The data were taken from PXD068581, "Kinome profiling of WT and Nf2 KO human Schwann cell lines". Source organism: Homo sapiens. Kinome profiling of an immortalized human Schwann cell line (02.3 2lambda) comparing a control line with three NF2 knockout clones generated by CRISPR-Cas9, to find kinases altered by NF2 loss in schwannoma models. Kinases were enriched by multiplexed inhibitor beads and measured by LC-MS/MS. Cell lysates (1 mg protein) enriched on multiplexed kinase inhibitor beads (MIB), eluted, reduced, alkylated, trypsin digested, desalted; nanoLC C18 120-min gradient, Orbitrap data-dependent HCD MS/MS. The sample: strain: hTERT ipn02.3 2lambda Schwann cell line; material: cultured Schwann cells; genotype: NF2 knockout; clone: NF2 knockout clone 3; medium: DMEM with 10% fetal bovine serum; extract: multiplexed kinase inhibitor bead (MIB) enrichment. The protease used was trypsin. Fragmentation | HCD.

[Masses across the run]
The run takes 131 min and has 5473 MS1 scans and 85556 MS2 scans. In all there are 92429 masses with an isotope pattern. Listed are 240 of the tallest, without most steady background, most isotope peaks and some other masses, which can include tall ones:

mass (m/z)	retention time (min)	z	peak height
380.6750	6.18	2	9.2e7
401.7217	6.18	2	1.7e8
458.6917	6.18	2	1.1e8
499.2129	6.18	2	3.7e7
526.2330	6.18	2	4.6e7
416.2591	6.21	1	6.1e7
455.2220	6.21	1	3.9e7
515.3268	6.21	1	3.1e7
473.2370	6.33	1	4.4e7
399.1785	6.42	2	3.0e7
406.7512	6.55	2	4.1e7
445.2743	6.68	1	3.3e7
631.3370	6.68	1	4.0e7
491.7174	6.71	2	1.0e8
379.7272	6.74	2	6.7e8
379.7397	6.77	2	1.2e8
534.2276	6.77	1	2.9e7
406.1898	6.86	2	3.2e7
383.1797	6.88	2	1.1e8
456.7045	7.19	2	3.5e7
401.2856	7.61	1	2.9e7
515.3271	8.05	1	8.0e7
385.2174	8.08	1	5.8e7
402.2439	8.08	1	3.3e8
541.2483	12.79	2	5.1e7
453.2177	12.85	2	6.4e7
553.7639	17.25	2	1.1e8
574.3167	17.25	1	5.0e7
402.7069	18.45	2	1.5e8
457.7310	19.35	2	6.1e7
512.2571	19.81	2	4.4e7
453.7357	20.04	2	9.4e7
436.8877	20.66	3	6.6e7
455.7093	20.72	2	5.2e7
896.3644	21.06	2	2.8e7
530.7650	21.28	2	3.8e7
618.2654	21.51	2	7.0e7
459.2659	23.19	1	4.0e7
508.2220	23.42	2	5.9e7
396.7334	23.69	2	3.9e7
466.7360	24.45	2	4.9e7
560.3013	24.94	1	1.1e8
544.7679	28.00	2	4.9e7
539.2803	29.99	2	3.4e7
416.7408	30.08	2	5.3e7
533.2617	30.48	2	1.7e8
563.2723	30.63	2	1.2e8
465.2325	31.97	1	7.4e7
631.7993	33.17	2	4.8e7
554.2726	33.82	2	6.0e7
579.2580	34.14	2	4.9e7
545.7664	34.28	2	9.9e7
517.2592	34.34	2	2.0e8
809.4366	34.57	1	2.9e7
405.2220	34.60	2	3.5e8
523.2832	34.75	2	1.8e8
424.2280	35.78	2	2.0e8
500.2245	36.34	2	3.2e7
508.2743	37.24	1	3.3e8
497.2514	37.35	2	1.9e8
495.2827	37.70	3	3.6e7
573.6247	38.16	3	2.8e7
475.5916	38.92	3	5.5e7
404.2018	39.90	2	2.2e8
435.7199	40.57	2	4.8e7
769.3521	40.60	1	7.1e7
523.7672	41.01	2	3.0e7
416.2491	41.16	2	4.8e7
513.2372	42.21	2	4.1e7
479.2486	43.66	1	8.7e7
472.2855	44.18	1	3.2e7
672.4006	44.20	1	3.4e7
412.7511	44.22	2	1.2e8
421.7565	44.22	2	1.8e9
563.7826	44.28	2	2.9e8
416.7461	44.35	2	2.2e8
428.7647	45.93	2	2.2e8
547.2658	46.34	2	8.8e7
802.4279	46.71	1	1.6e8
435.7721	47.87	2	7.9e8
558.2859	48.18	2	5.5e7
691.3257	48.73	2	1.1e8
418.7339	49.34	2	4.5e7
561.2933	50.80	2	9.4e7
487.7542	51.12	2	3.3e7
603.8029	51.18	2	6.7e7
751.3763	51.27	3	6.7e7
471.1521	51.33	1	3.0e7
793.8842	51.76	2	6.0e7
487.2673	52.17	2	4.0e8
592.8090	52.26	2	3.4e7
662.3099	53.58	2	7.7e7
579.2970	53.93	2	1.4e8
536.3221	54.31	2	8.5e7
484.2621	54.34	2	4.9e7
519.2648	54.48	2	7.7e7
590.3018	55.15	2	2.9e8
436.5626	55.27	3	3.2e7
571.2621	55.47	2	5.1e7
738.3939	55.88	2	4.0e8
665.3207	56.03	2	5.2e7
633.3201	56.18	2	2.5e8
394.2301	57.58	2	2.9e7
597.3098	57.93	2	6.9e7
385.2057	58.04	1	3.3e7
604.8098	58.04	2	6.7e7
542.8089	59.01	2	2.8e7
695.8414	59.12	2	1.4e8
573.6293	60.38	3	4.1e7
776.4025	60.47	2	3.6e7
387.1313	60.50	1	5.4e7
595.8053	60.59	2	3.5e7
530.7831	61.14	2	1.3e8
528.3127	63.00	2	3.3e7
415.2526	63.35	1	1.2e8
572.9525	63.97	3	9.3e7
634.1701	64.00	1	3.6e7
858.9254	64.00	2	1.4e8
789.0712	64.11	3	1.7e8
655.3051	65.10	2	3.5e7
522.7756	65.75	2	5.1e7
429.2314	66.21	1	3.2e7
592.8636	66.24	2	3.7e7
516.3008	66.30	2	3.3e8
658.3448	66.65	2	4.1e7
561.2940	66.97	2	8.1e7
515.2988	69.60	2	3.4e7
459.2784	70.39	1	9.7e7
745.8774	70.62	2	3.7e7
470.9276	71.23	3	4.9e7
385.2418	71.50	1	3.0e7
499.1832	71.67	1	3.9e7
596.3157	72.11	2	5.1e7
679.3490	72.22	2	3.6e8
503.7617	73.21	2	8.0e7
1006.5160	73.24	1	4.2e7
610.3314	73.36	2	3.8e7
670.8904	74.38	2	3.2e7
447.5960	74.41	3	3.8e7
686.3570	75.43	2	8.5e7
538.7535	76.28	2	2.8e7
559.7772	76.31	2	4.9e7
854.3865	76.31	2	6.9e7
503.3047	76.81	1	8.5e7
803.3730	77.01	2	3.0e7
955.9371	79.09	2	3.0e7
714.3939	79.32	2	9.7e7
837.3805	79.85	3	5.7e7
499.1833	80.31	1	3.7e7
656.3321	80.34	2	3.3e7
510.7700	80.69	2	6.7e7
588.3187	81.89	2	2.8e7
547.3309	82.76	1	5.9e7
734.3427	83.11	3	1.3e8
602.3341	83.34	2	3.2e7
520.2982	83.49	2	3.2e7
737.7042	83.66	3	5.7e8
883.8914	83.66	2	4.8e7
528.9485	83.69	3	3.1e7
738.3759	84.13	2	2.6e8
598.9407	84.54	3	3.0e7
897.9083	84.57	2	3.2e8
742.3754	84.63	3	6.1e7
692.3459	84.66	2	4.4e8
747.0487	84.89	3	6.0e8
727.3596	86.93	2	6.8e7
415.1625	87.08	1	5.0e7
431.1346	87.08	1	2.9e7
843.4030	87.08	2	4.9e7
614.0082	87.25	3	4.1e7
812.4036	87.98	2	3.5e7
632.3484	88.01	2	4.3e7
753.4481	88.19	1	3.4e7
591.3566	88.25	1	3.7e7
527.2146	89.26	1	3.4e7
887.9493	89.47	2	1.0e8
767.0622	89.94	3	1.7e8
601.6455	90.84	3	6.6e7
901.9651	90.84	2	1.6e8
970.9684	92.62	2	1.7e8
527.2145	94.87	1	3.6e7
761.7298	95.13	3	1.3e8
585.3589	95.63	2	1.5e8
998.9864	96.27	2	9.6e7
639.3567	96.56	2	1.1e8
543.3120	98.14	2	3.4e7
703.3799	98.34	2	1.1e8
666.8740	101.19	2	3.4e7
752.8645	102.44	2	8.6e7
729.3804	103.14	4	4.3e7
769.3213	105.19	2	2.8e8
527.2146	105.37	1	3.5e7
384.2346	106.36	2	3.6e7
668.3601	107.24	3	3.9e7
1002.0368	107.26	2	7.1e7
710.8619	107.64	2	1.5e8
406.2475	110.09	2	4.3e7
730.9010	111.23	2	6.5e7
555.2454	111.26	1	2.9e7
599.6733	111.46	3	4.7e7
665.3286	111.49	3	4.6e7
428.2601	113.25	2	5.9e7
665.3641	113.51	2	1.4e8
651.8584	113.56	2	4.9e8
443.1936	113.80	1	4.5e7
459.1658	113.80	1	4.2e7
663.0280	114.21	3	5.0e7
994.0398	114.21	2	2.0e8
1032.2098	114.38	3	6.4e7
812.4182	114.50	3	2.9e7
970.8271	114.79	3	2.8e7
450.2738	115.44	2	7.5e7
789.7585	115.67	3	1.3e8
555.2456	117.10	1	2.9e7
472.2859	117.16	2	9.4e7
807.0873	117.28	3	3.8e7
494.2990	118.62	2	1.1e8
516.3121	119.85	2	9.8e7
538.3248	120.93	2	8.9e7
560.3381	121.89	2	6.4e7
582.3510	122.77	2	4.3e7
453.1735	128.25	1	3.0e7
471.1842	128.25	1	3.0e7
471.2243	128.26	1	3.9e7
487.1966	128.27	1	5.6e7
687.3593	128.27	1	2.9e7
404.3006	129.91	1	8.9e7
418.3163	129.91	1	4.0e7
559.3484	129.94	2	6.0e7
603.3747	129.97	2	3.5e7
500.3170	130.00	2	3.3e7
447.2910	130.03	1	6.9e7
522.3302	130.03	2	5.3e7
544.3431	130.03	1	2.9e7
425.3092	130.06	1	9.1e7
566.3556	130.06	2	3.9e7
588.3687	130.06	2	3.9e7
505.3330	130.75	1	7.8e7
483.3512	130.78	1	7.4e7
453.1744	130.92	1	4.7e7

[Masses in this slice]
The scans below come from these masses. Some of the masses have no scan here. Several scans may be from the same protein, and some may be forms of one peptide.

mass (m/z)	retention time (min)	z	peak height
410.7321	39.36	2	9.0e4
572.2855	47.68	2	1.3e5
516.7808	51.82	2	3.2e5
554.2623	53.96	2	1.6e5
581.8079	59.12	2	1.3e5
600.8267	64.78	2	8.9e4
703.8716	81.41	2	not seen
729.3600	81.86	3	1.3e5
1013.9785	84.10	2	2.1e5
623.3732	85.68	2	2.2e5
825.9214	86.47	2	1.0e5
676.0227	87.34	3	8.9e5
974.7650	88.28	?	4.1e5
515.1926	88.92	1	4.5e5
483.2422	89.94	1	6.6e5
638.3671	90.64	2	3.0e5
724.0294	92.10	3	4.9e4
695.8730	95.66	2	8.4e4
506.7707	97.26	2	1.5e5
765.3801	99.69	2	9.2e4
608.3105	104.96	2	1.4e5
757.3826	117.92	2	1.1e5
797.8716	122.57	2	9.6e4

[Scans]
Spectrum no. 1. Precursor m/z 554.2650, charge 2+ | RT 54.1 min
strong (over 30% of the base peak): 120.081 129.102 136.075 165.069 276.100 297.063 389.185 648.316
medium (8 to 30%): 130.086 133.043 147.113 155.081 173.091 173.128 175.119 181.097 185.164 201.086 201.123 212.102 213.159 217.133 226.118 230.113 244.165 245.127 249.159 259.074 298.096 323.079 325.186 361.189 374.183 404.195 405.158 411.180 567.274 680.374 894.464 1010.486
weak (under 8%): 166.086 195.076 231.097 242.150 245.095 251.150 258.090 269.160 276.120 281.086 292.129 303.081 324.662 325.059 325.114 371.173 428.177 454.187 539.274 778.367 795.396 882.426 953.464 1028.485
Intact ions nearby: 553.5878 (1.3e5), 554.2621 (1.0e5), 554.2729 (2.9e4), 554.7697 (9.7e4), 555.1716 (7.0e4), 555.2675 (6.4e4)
Identified fragments: y1+ +R = 175.12, y5+ = 567.27, y9+ = 953.46, y10+ +G = 1010.49, b2+ +PG = 155.08, b5+ +DAS = 428.18, imm(F) = 120.08
Best hit: PGDASLGFGMR (fair)
Source protein: Collagen alpha-1(XVIII) chain (COL18A1, P39060), if the peptide is right

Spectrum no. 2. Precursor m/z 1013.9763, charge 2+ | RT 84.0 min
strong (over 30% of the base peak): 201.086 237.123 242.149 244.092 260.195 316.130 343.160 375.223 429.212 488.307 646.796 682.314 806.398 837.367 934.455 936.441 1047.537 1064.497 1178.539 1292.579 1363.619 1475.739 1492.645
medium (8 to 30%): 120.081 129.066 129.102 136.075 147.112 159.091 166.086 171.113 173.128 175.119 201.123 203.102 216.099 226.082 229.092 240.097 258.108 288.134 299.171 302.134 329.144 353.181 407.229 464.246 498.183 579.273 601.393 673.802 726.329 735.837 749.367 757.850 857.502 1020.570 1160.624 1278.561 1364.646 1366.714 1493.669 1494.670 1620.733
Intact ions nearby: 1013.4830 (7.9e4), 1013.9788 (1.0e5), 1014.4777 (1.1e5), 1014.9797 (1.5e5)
Identified fragments: y1+ +F = 166.09, y2+ +A = 237.12, y4+ +LG = 407.23, b2+ +NE = 244.09, b3+ +V = 343.16, b7+ = 837.37, b8+ +V = 936.44, b9+ +Q = 1064.50, b10+ +N = 1178.54, b11+ +N = 1292.58, b11++ = 646.80, b12+ +A = 1363.62, b12++ = 682.31, b14+ +EQ = 1620.73, b2-H2O+ = 226.08, b12-NH3++ = 673.80, a2+ = 216.10, internal-LGA = 242.15, internal-QLG = 299.17, internal-AEQ = 329.14, imm(F) = 120.08
Best hit: NEVLEDHVQNNAEQLGAF (firm)
Source protein: Conserved oligomeric Golgi complex subunit 3 (COG3, Q96JB2)

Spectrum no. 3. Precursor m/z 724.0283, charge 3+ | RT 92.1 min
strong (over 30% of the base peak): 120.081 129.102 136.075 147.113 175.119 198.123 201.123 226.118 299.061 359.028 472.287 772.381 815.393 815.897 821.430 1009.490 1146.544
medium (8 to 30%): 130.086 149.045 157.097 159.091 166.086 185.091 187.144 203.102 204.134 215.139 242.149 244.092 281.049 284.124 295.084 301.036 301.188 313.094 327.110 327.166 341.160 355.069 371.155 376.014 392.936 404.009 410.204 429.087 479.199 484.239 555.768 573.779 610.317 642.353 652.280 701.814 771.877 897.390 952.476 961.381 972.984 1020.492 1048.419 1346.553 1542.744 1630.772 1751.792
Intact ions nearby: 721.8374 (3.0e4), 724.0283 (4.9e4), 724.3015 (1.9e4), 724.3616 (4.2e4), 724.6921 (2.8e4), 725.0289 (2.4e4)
Identified fragments: y1+ +R = 175.12, y4+ +PTV = 472.29, y6+ +WY = 821.43, y7+ +M = 952.48, y8+ +G = 1009.49, y9+ +H = 1146.54, y9++ = 573.78, y13+ = 1542.74, y13++ = 771.88, y14++ +S = 815.39, y17++ +TTI = 972.98, b2+ +PQ = 226.12, b3+ +T = 327.17, b4-H2O+ = 410.20, b6-H2O+ = 610.32, a2+ = 198.12, internal-PAD = 284.12, internal-SPAD = 371.16, imm(Y) = 136.08, imm(W) = 159.09, y14++ M+1 = 815.90
Best hit: PQTTISPADLHGMWYPTVR (firm)
Source protein: Conserved oligomeric Golgi complex subunit 3 (COG3, Q96JB2)

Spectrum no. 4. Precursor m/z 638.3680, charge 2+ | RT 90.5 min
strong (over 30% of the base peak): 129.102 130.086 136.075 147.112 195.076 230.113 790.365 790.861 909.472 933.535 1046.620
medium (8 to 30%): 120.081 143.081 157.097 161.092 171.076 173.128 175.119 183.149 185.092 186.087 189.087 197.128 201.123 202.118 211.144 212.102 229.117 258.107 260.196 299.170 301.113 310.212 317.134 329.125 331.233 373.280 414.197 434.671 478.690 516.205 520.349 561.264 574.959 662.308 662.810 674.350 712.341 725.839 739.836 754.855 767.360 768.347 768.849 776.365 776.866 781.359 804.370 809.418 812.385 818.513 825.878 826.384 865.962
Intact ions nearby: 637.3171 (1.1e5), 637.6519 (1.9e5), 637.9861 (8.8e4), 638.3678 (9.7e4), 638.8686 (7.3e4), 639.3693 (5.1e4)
Identified fragments: y1+ +K = 147.11, y2+ +I = 260.20, y3+ +L = 373.28, y4+ +F = 520.35, y7+ +GQL = 818.51, y8+ +D = 933.54, y9+ +I = 1046.62, b2+ +TQ = 230.11, y1-H2O+ = 129.10, y1-NH3+ = 130.09, b2-H2O+ = 212.10, a2+ = 202.12, internal-GQL = 299.17, internal-DGQ = 301.11, internal-QIDG = 414.20, imm(F) = 120.08
Best hit: TQIDGQLFLIK (firm)
Source protein: Conserved oligomeric Golgi complex subunit 3 (COG3, Q96JB2)

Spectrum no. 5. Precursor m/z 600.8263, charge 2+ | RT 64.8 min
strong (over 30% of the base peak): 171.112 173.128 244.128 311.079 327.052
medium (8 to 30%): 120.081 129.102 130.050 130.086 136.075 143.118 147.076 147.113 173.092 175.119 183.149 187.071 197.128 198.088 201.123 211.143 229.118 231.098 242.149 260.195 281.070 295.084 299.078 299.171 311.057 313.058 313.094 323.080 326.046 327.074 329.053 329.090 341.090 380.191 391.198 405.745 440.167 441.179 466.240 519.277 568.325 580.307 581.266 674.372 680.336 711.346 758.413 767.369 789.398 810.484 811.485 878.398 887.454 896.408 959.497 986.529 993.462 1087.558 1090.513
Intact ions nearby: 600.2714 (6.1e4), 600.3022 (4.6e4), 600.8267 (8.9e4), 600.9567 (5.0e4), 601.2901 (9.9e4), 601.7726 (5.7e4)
Identified fragments: y1+ +K = 147.11, y2+ +I = 260.20, y6+ = 674.37, y7+ +D = 789.40, y9+ +GI = 959.50, y11+ +GA = 1087.56, b2+ +LG = 171.11, b3+ +A = 242.15, b4+ +G = 299.17, y1-H2O+ = 129.10, y1-NH3+ = 130.09, a2+ = 143.12
Best hit: LGAGIDGVEEIK (firm)
Source protein: Ribosomal protein S6 kinase alpha-2 (RPS6KA2, Q15349)

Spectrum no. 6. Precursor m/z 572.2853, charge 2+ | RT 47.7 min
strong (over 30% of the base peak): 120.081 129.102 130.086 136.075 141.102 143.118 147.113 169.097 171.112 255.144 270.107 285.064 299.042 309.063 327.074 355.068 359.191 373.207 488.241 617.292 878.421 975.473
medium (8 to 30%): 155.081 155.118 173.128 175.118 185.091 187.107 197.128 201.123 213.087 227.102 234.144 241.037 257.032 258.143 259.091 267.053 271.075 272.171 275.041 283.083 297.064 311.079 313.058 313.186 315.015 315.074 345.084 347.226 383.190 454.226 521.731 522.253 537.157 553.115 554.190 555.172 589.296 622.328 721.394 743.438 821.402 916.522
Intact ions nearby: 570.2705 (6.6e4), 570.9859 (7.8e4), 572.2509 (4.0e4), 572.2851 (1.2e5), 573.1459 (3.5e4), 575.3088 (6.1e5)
Identified fragments: y1+ +K = 147.11, y3+ +PD = 359.19, y4+ +Y = 522.25, y7+ +DLA = 821.40, y8+ +G = 878.42, y9+ +P = 975.47, y9++ = 488.24, b2+ +PA = 169.10, y1-H2O+ = 129.10, y1-NH3+ = 130.09, a2+ = 141.10, internal-PGD = 270.11, internal-PGDL = 383.19, internal-PGDLA = 454.23, internal-PGDLAY = 617.29, imm(Y) = 136.08
Best hit: PAPGDLAYPDK (firm)
Source protein: Conserved oligomeric Golgi complex subunit 3 (COG3, Q96JB2)

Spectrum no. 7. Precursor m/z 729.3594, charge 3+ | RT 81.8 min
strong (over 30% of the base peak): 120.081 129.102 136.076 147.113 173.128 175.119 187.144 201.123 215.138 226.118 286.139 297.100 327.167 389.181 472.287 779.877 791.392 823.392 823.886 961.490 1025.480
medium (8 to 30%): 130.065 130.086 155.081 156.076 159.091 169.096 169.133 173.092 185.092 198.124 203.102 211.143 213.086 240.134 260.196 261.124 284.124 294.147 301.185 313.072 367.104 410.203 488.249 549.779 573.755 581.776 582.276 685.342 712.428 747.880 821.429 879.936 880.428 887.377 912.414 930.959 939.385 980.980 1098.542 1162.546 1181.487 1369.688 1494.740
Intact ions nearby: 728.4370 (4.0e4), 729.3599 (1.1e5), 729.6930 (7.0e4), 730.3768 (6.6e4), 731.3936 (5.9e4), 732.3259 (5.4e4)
Relative to scan 3, this peptide measures about 15.99 Da heavier. Shared peaks include that scan's b2+, b3+, y1+, y4+ and y6+. Moved by the same mass, divided by the ion's charge: scan 3's y8+ to 1025.48, y9+ to 1162.55, y9++ to 581.78, y13++ to 779.88, y14++ to 823.39.
Identified fragments: y1+ +R = 175.12, y4+ +PTV = 472.29, y6+ +WY = 821.43, y8+ +GM[Oxidation] = 1025.48, y9+ +H = 1162.55, y9++ = 581.78, y13++ = 779.88, y14++ +S = 823.39, y15++ +I = 879.94, y17++ +TT = 980.98, b2+ +PQ = 226.12, b3+ +T = 327.17, y8-CH4SO+ = 961.49, y9-CH4SO+ = 1098.54, y9-CH4SO++ = 549.78, y13-CH4SO+ = 1494.74, y13-CH4SO++ = 747.88, y14-CH4SO++ = 791.39, b4-H2O+ = 410.20, a2+ = 198.12, internal-PAD = 284.12, imm(Y) = 136.08, imm(W) = 159.09, y9++ M+1 = 582.28
Best hit: PQTTISPADLHGM[Oxidation]WYPTVR (firm)
Source protein: Conserved oligomeric Golgi complex subunit 3 (COG3, Q96JB2)

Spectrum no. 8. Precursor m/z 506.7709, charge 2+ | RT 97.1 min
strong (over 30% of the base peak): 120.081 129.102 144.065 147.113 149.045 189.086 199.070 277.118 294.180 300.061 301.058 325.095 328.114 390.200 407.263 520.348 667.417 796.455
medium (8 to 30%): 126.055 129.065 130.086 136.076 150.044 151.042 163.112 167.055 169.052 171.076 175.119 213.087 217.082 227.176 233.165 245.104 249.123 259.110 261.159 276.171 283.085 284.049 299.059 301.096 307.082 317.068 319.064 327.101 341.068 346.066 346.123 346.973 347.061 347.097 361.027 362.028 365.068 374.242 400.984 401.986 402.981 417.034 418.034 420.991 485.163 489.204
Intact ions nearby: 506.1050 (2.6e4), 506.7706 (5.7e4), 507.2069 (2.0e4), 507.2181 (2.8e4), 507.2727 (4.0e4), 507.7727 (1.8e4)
Identified fragments: y1+ +K = 147.11, y2+ +F = 294.18, y3+ +L = 407.26, y4+ +I = 520.35, y5+ +F = 667.42, y6+ +E = 796.46, b2+ +DT = 217.08, b3+ +E = 346.12, y1-H2O+ = 129.10, y1-NH3+ = 130.09, y2-H2O+ = 276.17, b2-H2O+ = 199.07, b3-H2O+ = 328.11, a2+ = 189.09, internal-FIL = 374.24, internal-EFI = 390.20, imm(F) = 120.08
Best hit: DTEFILFK (firm)
Source protein: Conserved oligomeric Golgi complex subunit 3 (COG3, Q96JB2)

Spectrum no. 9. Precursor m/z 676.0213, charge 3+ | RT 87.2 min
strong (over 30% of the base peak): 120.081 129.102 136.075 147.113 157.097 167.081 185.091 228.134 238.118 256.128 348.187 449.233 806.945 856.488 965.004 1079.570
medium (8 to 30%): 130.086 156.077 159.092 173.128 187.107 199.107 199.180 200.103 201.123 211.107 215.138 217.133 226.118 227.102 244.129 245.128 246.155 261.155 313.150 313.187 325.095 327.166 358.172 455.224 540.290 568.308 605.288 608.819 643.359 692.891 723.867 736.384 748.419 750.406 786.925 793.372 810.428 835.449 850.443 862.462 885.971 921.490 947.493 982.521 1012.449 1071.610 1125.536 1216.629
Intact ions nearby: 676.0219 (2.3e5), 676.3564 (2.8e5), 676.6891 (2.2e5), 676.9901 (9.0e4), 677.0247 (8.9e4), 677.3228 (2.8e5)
Identified fragments: y1+ +K = 147.11, y2+ +N = 261.16, y3+ +S = 348.19, y4+ +T = 449.23, y7+ +SSI = 736.38, y8+ +V = 835.45, y9+ +F = 982.52, y10+ +P = 1079.57, y10++ = 540.29, y11+ +H = 1216.63, y11++ = 608.82, y16++ = 885.97, y17++ +A = 921.49, y18++ +S = 965.00, b2+ +PS = 185.09, b3+ +A = 256.13, b4+ +A = 327.17, b5+ +Q = 455.22, b6+ +L = 568.31, b8+ +LE = 810.43, b9+ +H = 947.49, y1-H2O+ = 129.10, y1-NH3+ = 130.09, y2-NH3+ = 244.13, b2-H2O+ = 167.08, b3-H2O+ = 238.12, b14-H2O++ = 723.87, a2+ = 157.10, a3+ = 228.13, internal-SI-CO = 173.13, internal-VS = 187.11, internal-AQ = 200.10, internal-SI = 201.12, internal-IT = 215.14, internal-PF-CO = 217.13, internal-PF = 245.13, internal-AQL = 313.19, internal-SAAQ = 358.17, imm(F) = 120.08
Best hit: PSAAQLLEHPFVSSITSNK (firm)
Source protein: Serine/threonine-protein kinase 10 (STK10, O94804)

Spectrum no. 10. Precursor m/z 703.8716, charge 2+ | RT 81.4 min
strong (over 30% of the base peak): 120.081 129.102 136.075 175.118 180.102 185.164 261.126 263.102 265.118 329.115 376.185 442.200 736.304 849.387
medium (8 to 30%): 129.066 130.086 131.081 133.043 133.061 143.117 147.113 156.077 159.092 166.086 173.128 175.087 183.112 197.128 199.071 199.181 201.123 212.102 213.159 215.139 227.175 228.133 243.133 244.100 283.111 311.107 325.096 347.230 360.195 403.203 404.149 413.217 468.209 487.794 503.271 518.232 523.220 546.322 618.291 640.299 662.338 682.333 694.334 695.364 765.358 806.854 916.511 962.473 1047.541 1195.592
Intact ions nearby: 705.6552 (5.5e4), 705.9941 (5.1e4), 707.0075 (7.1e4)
Identified fragments: y1+ +K = 147.11, y3+ +SL = 347.23, y5+ +AQ = 546.32, y8+ +EQI = 916.51, y9+ +M = 1047.54, b2+ +LV = 213.16, b3+ +M[Oxidation] = 360.20, y1-H2O+ = 129.10, y1-NH3+ = 130.09, a2+ = 185.16, precursor-NH3++ = 695.36
Best hit: LVM[Oxidation]MEQIAQSLK (good)
Source protein: Conserved oligomeric Golgi complex subunit 3 (COG3, Q96JB2)

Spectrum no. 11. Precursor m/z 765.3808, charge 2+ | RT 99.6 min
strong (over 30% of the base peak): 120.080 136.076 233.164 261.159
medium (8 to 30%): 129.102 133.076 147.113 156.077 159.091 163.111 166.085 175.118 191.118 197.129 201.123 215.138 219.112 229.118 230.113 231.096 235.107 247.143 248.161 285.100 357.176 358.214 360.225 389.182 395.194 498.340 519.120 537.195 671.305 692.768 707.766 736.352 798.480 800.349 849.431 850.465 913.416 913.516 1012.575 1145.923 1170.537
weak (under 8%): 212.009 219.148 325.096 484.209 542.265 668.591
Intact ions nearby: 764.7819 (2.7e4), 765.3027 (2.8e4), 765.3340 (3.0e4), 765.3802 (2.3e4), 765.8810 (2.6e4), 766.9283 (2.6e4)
Identified fragments: y1+ +K = 147.11, y2+ +T = 248.16, y3+ +M[Oxidation] = 395.19, y4+ +F = 542.27, y5+ +E = 671.31, y6+ +E = 800.35, y7+ +L = 913.42, y9+ +EQ = 1170.54, b2+ +LF = 261.16, b3+ +V = 360.23, y1-H2O+ = 129.10, y6-CH4SO+ = 736.35, y7-CH4SO+ = 849.43, a2+ = 233.16, internal-VEQ = 357.18, imm(F) = 120.08
Best hit: LFVEQLEEFM[Oxidation]TK (firm)
Source protein: Conserved oligomeric Golgi complex subunit 3 (COG3, Q96JB2)

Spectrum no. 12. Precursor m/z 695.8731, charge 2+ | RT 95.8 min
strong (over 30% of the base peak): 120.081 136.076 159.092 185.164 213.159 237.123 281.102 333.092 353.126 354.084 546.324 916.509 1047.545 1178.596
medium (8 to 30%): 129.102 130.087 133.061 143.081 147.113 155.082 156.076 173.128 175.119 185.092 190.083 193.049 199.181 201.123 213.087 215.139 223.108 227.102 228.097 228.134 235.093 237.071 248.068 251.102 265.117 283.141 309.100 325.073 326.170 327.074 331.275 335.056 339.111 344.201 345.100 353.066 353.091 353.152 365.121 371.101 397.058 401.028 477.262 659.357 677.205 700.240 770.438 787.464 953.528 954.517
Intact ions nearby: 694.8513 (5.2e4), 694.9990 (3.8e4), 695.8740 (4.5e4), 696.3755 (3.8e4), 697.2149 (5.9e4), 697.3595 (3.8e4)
Relative to scan 10, the neutral mass is about 16.00 Da lighter. The peaks in common include scan 10's b2+, y1+, y5+, y8+ and y9+. Moved by the same mass: scan 10's b3+ to 344.20.
Identified fragments: y1+ +K = 147.11, y5+ = 546.32, y7+ +QI = 787.46, y8+ +E = 916.51, y9+ +M = 1047.55, y10+ +M = 1178.60, b2+ +LV = 213.16, b3+ +M = 344.20, y1-H2O+ = 129.10, y1-NH3+ = 130.09, y7-NH3+ = 770.44, a2+ = 185.16
Best hit: LVMMEQIAQSLK (firm)
Source protein: Conserved oligomeric Golgi complex subunit 3 (COG3, Q96JB2)

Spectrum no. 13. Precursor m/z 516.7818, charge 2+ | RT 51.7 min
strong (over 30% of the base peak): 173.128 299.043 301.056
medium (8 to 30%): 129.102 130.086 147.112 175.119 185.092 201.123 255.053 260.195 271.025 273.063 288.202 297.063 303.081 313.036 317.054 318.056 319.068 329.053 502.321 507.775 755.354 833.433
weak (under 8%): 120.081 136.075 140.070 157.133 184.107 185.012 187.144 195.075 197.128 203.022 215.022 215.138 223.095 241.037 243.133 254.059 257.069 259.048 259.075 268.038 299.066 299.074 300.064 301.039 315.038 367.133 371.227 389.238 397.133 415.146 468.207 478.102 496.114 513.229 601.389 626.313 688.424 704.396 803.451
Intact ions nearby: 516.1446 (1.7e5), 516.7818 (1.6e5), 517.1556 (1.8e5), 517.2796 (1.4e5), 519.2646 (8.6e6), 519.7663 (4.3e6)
Identified fragments: y1+ +K = 147.11, y2+ +L = 260.20, y3+ +E = 389.24, y4+ +L = 502.32, y5+ +V = 601.39, y6+ +S = 688.42, y7+ +D = 803.45, y1-H2O+ = 129.10, y1-NH3+ = 130.09, y3-H2O+ = 371.23, b4-NH3+ = 415.15, b5-H2O+ = 513.23, b6-H2O+ = 626.31, b7-H2O+ = 755.35, precursor-H2O++ = 507.78
Best hit: QTDSVLELK (firm)
Source protein: Conserved oligomeric Golgi complex subunit 3 (COG3, Q96JB2)

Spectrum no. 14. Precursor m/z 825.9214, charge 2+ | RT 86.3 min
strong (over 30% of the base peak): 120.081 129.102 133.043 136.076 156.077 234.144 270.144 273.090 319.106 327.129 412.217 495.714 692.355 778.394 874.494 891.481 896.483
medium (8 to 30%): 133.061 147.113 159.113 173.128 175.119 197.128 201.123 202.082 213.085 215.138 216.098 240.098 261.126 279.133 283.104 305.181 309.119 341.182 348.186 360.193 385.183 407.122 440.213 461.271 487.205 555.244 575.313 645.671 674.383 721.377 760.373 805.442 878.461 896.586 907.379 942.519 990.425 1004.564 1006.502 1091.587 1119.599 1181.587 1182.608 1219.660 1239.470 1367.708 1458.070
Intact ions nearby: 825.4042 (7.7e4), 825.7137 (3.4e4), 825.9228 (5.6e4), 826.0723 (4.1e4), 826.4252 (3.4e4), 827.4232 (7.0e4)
Identified fragments: y1+ +K = 147.11, y2+ +S = 234.14, y7+ = 721.38, y8+ +G = 778.39, y9+ +L = 891.48, y10+ +L = 1004.56, y11+ +S = 1091.59, y12+ +Q = 1219.66, b3+ +SAC[Carbamidomethyl] = 319.11, b7+ = 760.37, y1-H2O+ = 129.10, imm(C(cam)) = 133.04
Best hit: SAC[Carbamidomethyl]IQSLLGASESISK (firm)
Source protein: Conserved oligomeric Golgi complex subunit 3 (COG3, Q96JB2)

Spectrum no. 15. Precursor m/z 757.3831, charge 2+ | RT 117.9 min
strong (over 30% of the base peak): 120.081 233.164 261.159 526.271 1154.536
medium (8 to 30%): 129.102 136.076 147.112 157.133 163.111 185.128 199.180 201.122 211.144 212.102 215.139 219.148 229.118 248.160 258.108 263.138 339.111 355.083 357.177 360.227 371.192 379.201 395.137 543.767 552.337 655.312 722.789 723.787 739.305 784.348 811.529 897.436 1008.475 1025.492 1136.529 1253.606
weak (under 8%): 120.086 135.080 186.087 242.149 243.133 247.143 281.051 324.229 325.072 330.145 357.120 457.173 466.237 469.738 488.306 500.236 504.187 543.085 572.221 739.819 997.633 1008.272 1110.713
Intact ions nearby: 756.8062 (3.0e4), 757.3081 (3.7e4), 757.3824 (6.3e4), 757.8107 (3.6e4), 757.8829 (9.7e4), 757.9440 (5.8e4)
Compared with scan 11, the neutral mass is about 16.00 Da lighter. Recurring here: that scan's b2+, b3+, y1+ and y2+. Moved by the same mass: that scan's y3+ to 379.20, y4+ to 526.27, y5+ to 655.31, y6+ to 784.35, y7+ to 897.44.
Identified fragments: y1+ +K = 147.11, y2+ +T = 248.16, y3+ +M = 379.20, y4+ +F = 526.27, y5+ +E = 655.31, y6+ +E = 784.35, y7+ +L = 897.44, y8+ +Q = 1025.49, y9+ +E = 1154.54, y10+ +V = 1253.61, b2+ +LF = 261.16, b3+ +V = 360.23, y1-H2O+ = 129.10, y8-NH3+ = 1008.48, y9-H2O+ = 1136.53, a2+ = 233.16, internal-VE-CO = 201.12, internal-LE-CO = 215.14, internal-FV-CO = 219.15, internal-VE = 229.12, internal-QL = 242.15, internal-LE = 243.13, internal-FV = 247.14, internal-EQ = 258.11, internal-VEQ = 357.18, internal-EQL = 371.19, internal-EQLE = 500.24, imm(F) = 120.08
Best hit: LFVEQLEEFMTK (firm)
Source protein: Conserved oligomeric Golgi complex subunit 3 (COG3, Q96JB2)

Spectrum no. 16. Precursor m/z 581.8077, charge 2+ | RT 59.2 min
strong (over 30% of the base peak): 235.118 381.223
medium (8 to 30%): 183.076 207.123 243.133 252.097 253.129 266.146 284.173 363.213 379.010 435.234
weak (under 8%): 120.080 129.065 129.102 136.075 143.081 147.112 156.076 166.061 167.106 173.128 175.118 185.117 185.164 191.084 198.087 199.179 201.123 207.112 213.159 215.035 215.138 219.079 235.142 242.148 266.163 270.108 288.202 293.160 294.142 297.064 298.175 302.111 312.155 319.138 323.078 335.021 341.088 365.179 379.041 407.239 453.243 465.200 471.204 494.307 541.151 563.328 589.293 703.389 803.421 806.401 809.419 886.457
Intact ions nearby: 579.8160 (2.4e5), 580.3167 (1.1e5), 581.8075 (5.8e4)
Identified fragments: y1+ +R = 175.12, y2+ +I = 288.20, y5+ +EGD = 589.29, y7+ +TL = 803.42, b2+ +VL = 213.16, y8-CH4SO+ = 886.46, a2+ = 185.16
Best hit: VLM[Oxidation]TLEGDIR (tentative)
Source protein: Serine/threonine-protein kinase 10 (STK10, O94804), if the peptide is right

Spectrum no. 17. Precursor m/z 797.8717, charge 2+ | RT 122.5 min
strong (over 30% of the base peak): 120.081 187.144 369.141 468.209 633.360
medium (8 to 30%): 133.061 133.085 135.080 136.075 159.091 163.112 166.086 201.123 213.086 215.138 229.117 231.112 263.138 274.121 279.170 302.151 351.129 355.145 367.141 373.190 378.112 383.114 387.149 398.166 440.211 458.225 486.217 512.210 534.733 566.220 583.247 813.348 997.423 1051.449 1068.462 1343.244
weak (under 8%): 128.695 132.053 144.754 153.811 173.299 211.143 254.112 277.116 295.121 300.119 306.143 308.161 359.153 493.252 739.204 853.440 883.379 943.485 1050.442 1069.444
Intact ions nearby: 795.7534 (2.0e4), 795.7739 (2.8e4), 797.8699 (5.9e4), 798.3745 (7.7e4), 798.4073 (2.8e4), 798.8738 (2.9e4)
Identified fragments: y1+ +F = 166.09, y2+ +L = 279.17, b2+ +DP = 213.09, b3+ +S = 300.12, b4+ +S = 387.15, b5+ +V = 486.22, b9+ = 883.38, b10+ +N = 997.42, b11+ +A = 1068.46, b4-H2O+ = 369.14, b5-H2O+ = 468.21, b11-H2O+ = 1050.44, a5+ = 458.23, internal-PNAD = 398.17, internal-PNADN = 512.21, internal-PNADNA = 583.25, imm(F) = 120.08, b11-H2O+ M+1 = 1051.45
Best hit: DPSSVPNADNAFTLF (firm)
Source protein: Conserved oligomeric Golgi complex subunit 3 (COG3, Q96JB2)

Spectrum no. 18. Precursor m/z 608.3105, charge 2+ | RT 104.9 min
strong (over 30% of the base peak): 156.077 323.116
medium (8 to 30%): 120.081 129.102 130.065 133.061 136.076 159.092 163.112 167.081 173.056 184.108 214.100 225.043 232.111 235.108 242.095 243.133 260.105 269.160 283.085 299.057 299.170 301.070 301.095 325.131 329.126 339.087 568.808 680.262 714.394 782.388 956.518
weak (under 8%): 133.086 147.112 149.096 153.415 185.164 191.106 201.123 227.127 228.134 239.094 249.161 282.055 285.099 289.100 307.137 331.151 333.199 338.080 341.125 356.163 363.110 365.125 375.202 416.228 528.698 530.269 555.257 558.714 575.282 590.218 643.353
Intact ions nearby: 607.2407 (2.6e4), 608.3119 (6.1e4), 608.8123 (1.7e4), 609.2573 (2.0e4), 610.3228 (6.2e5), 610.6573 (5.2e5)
Identified fragments: y1+ +H = 156.08, y2+ +L = 269.16, y3+ +F = 416.23, y4+ +N = 530.27, y5+ +L = 643.35, y6+ +A = 714.39, y8+ +LE = 956.52, b2+ +QM = 260.11, b2-H2O+ = 242.10, b3-NH3+ = 356.16, b5-H2O+ = 555.26, b7-H2O+ = 782.39, a2+ = 232.11, internal-ALN = 299.17, internal-LNF = 375.20, imm(F) = 120.08
Best hit: QMLEALNFLH (firm)
Source protein: Serine/threonine-protein kinase 10 (STK10, O94804)

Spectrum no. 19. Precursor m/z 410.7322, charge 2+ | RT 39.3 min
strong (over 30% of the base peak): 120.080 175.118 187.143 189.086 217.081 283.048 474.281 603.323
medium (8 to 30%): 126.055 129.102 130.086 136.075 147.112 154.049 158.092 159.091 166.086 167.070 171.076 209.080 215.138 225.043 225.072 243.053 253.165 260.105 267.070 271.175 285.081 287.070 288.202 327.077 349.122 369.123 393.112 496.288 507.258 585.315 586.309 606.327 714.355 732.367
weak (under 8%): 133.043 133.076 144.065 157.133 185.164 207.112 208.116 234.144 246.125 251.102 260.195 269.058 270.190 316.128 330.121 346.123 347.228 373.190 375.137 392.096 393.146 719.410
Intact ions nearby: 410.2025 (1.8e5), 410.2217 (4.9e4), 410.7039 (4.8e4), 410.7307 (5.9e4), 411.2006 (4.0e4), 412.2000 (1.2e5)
Identified fragments: y1+ +K = 147.11, y2+ +S = 234.14, y3+ +L = 347.23, y4+ +C[Carbamidomethyl] = 507.26, y5+ +V = 606.33, y6+ +L = 719.41, b2+ +TL = 215.14, y1-H2O+ = 129.10, y1-NH3+ = 130.09, a2+ = 187.14, imm(C(cam)) = 133.04
Best hit: TLVC[Carbamidomethyl]LSK (firm)
Source protein: Conserved oligomeric Golgi complex subunit 3 (COG3, Q96JB2)

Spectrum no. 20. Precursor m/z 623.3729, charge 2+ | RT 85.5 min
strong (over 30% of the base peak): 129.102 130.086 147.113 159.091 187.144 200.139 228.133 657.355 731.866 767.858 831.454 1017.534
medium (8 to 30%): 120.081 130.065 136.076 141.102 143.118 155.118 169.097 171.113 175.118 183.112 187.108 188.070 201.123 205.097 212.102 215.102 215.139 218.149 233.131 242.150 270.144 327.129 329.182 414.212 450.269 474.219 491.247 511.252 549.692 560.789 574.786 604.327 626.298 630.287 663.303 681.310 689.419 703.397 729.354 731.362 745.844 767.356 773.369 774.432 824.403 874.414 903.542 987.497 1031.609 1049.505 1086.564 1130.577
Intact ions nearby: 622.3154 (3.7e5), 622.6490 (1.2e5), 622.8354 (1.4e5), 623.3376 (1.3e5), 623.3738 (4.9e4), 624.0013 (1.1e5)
Identified fragments: y1+ +K = 147.11, y6+ = 689.42, y8+ +TL = 903.54, y9+ +Q = 1031.61, b2+ +TL = 215.14, y1-H2O+ = 129.10, y1-NH3+ = 130.09, a2+ = 187.14
Best hit: TLQTLTSQLLK (tentative)
Source protein: Conserved oligomeric Golgi complex subunit 3 (COG3, Q96JB2), if the peptide is right

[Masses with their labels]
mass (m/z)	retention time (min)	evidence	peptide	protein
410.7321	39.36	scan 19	TLVC[Carbamidomethyl]LSK	COG3
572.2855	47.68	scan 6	PAPGDLAYPDK	COG3
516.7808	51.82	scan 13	QTDSVLELK	COG3
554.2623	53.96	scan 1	PGDASLGFGMR (uncertain)	COL18A1, if the peptide is right
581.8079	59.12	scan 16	VLM[Oxidation]TLEGDIR (only a guess)	STK10, if the peptide is right
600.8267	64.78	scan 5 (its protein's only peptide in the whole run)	LGAGIDGVEEIK	RPS6KA2 (rests on one peptide)
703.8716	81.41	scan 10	LVM[Oxidation]MEQIAQSLK	COG3
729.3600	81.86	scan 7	PQTTISPADLHGM[Oxidation]WYPTVR	COG3
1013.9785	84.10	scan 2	NEVLEDHVQNNAEQLGAF	COG3
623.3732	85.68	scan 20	TLQTLTSQLLK (uncertain)	COG3, if the peptide is right
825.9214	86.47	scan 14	SAC[Carbamidomethyl]IQSLLGASESISK	COG3
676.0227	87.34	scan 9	PSAAQLLEHPFVSSITSNK	STK10
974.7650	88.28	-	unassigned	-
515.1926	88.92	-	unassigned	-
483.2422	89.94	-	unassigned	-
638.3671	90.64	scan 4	TQIDGQLFLIK	COG3
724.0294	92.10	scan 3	PQTTISPADLHGMWYPTVR	COG3
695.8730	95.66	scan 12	LVMMEQIAQSLK	COG3
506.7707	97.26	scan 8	DTEFILFK	COG3
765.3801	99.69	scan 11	LFVEQLEEFM[Oxidation]TK	COG3
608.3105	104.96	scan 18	QMLEALNFLH	STK10
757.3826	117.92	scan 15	LFVEQLEEFMTK	COG3
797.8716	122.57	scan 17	DPSSVPNADNAFTLF	COG3

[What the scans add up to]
- Scans 2, 3, 4, 6, 7, 8, 10, 11, 12, 13, 14, 15, 17 and 19: 11 peptides of Conserved oligomeric Golgi complex subunit 3 (COG3, Q96JB2). These scans cover residues 39-47, 282-296, 432-449, 481-503, 541-559, 561-567, 586-601, 604-614, 707-718 and 776-783 of its 828 residues. Scan 20 may belong here too.
- Scans 9 and 18: 2 peptides of Serine/threonine-protein kinase 10 (STK10, O94804). These scans cover residues 140-149 and 283-301 of its 968 residues. Scan 16 may belong here too.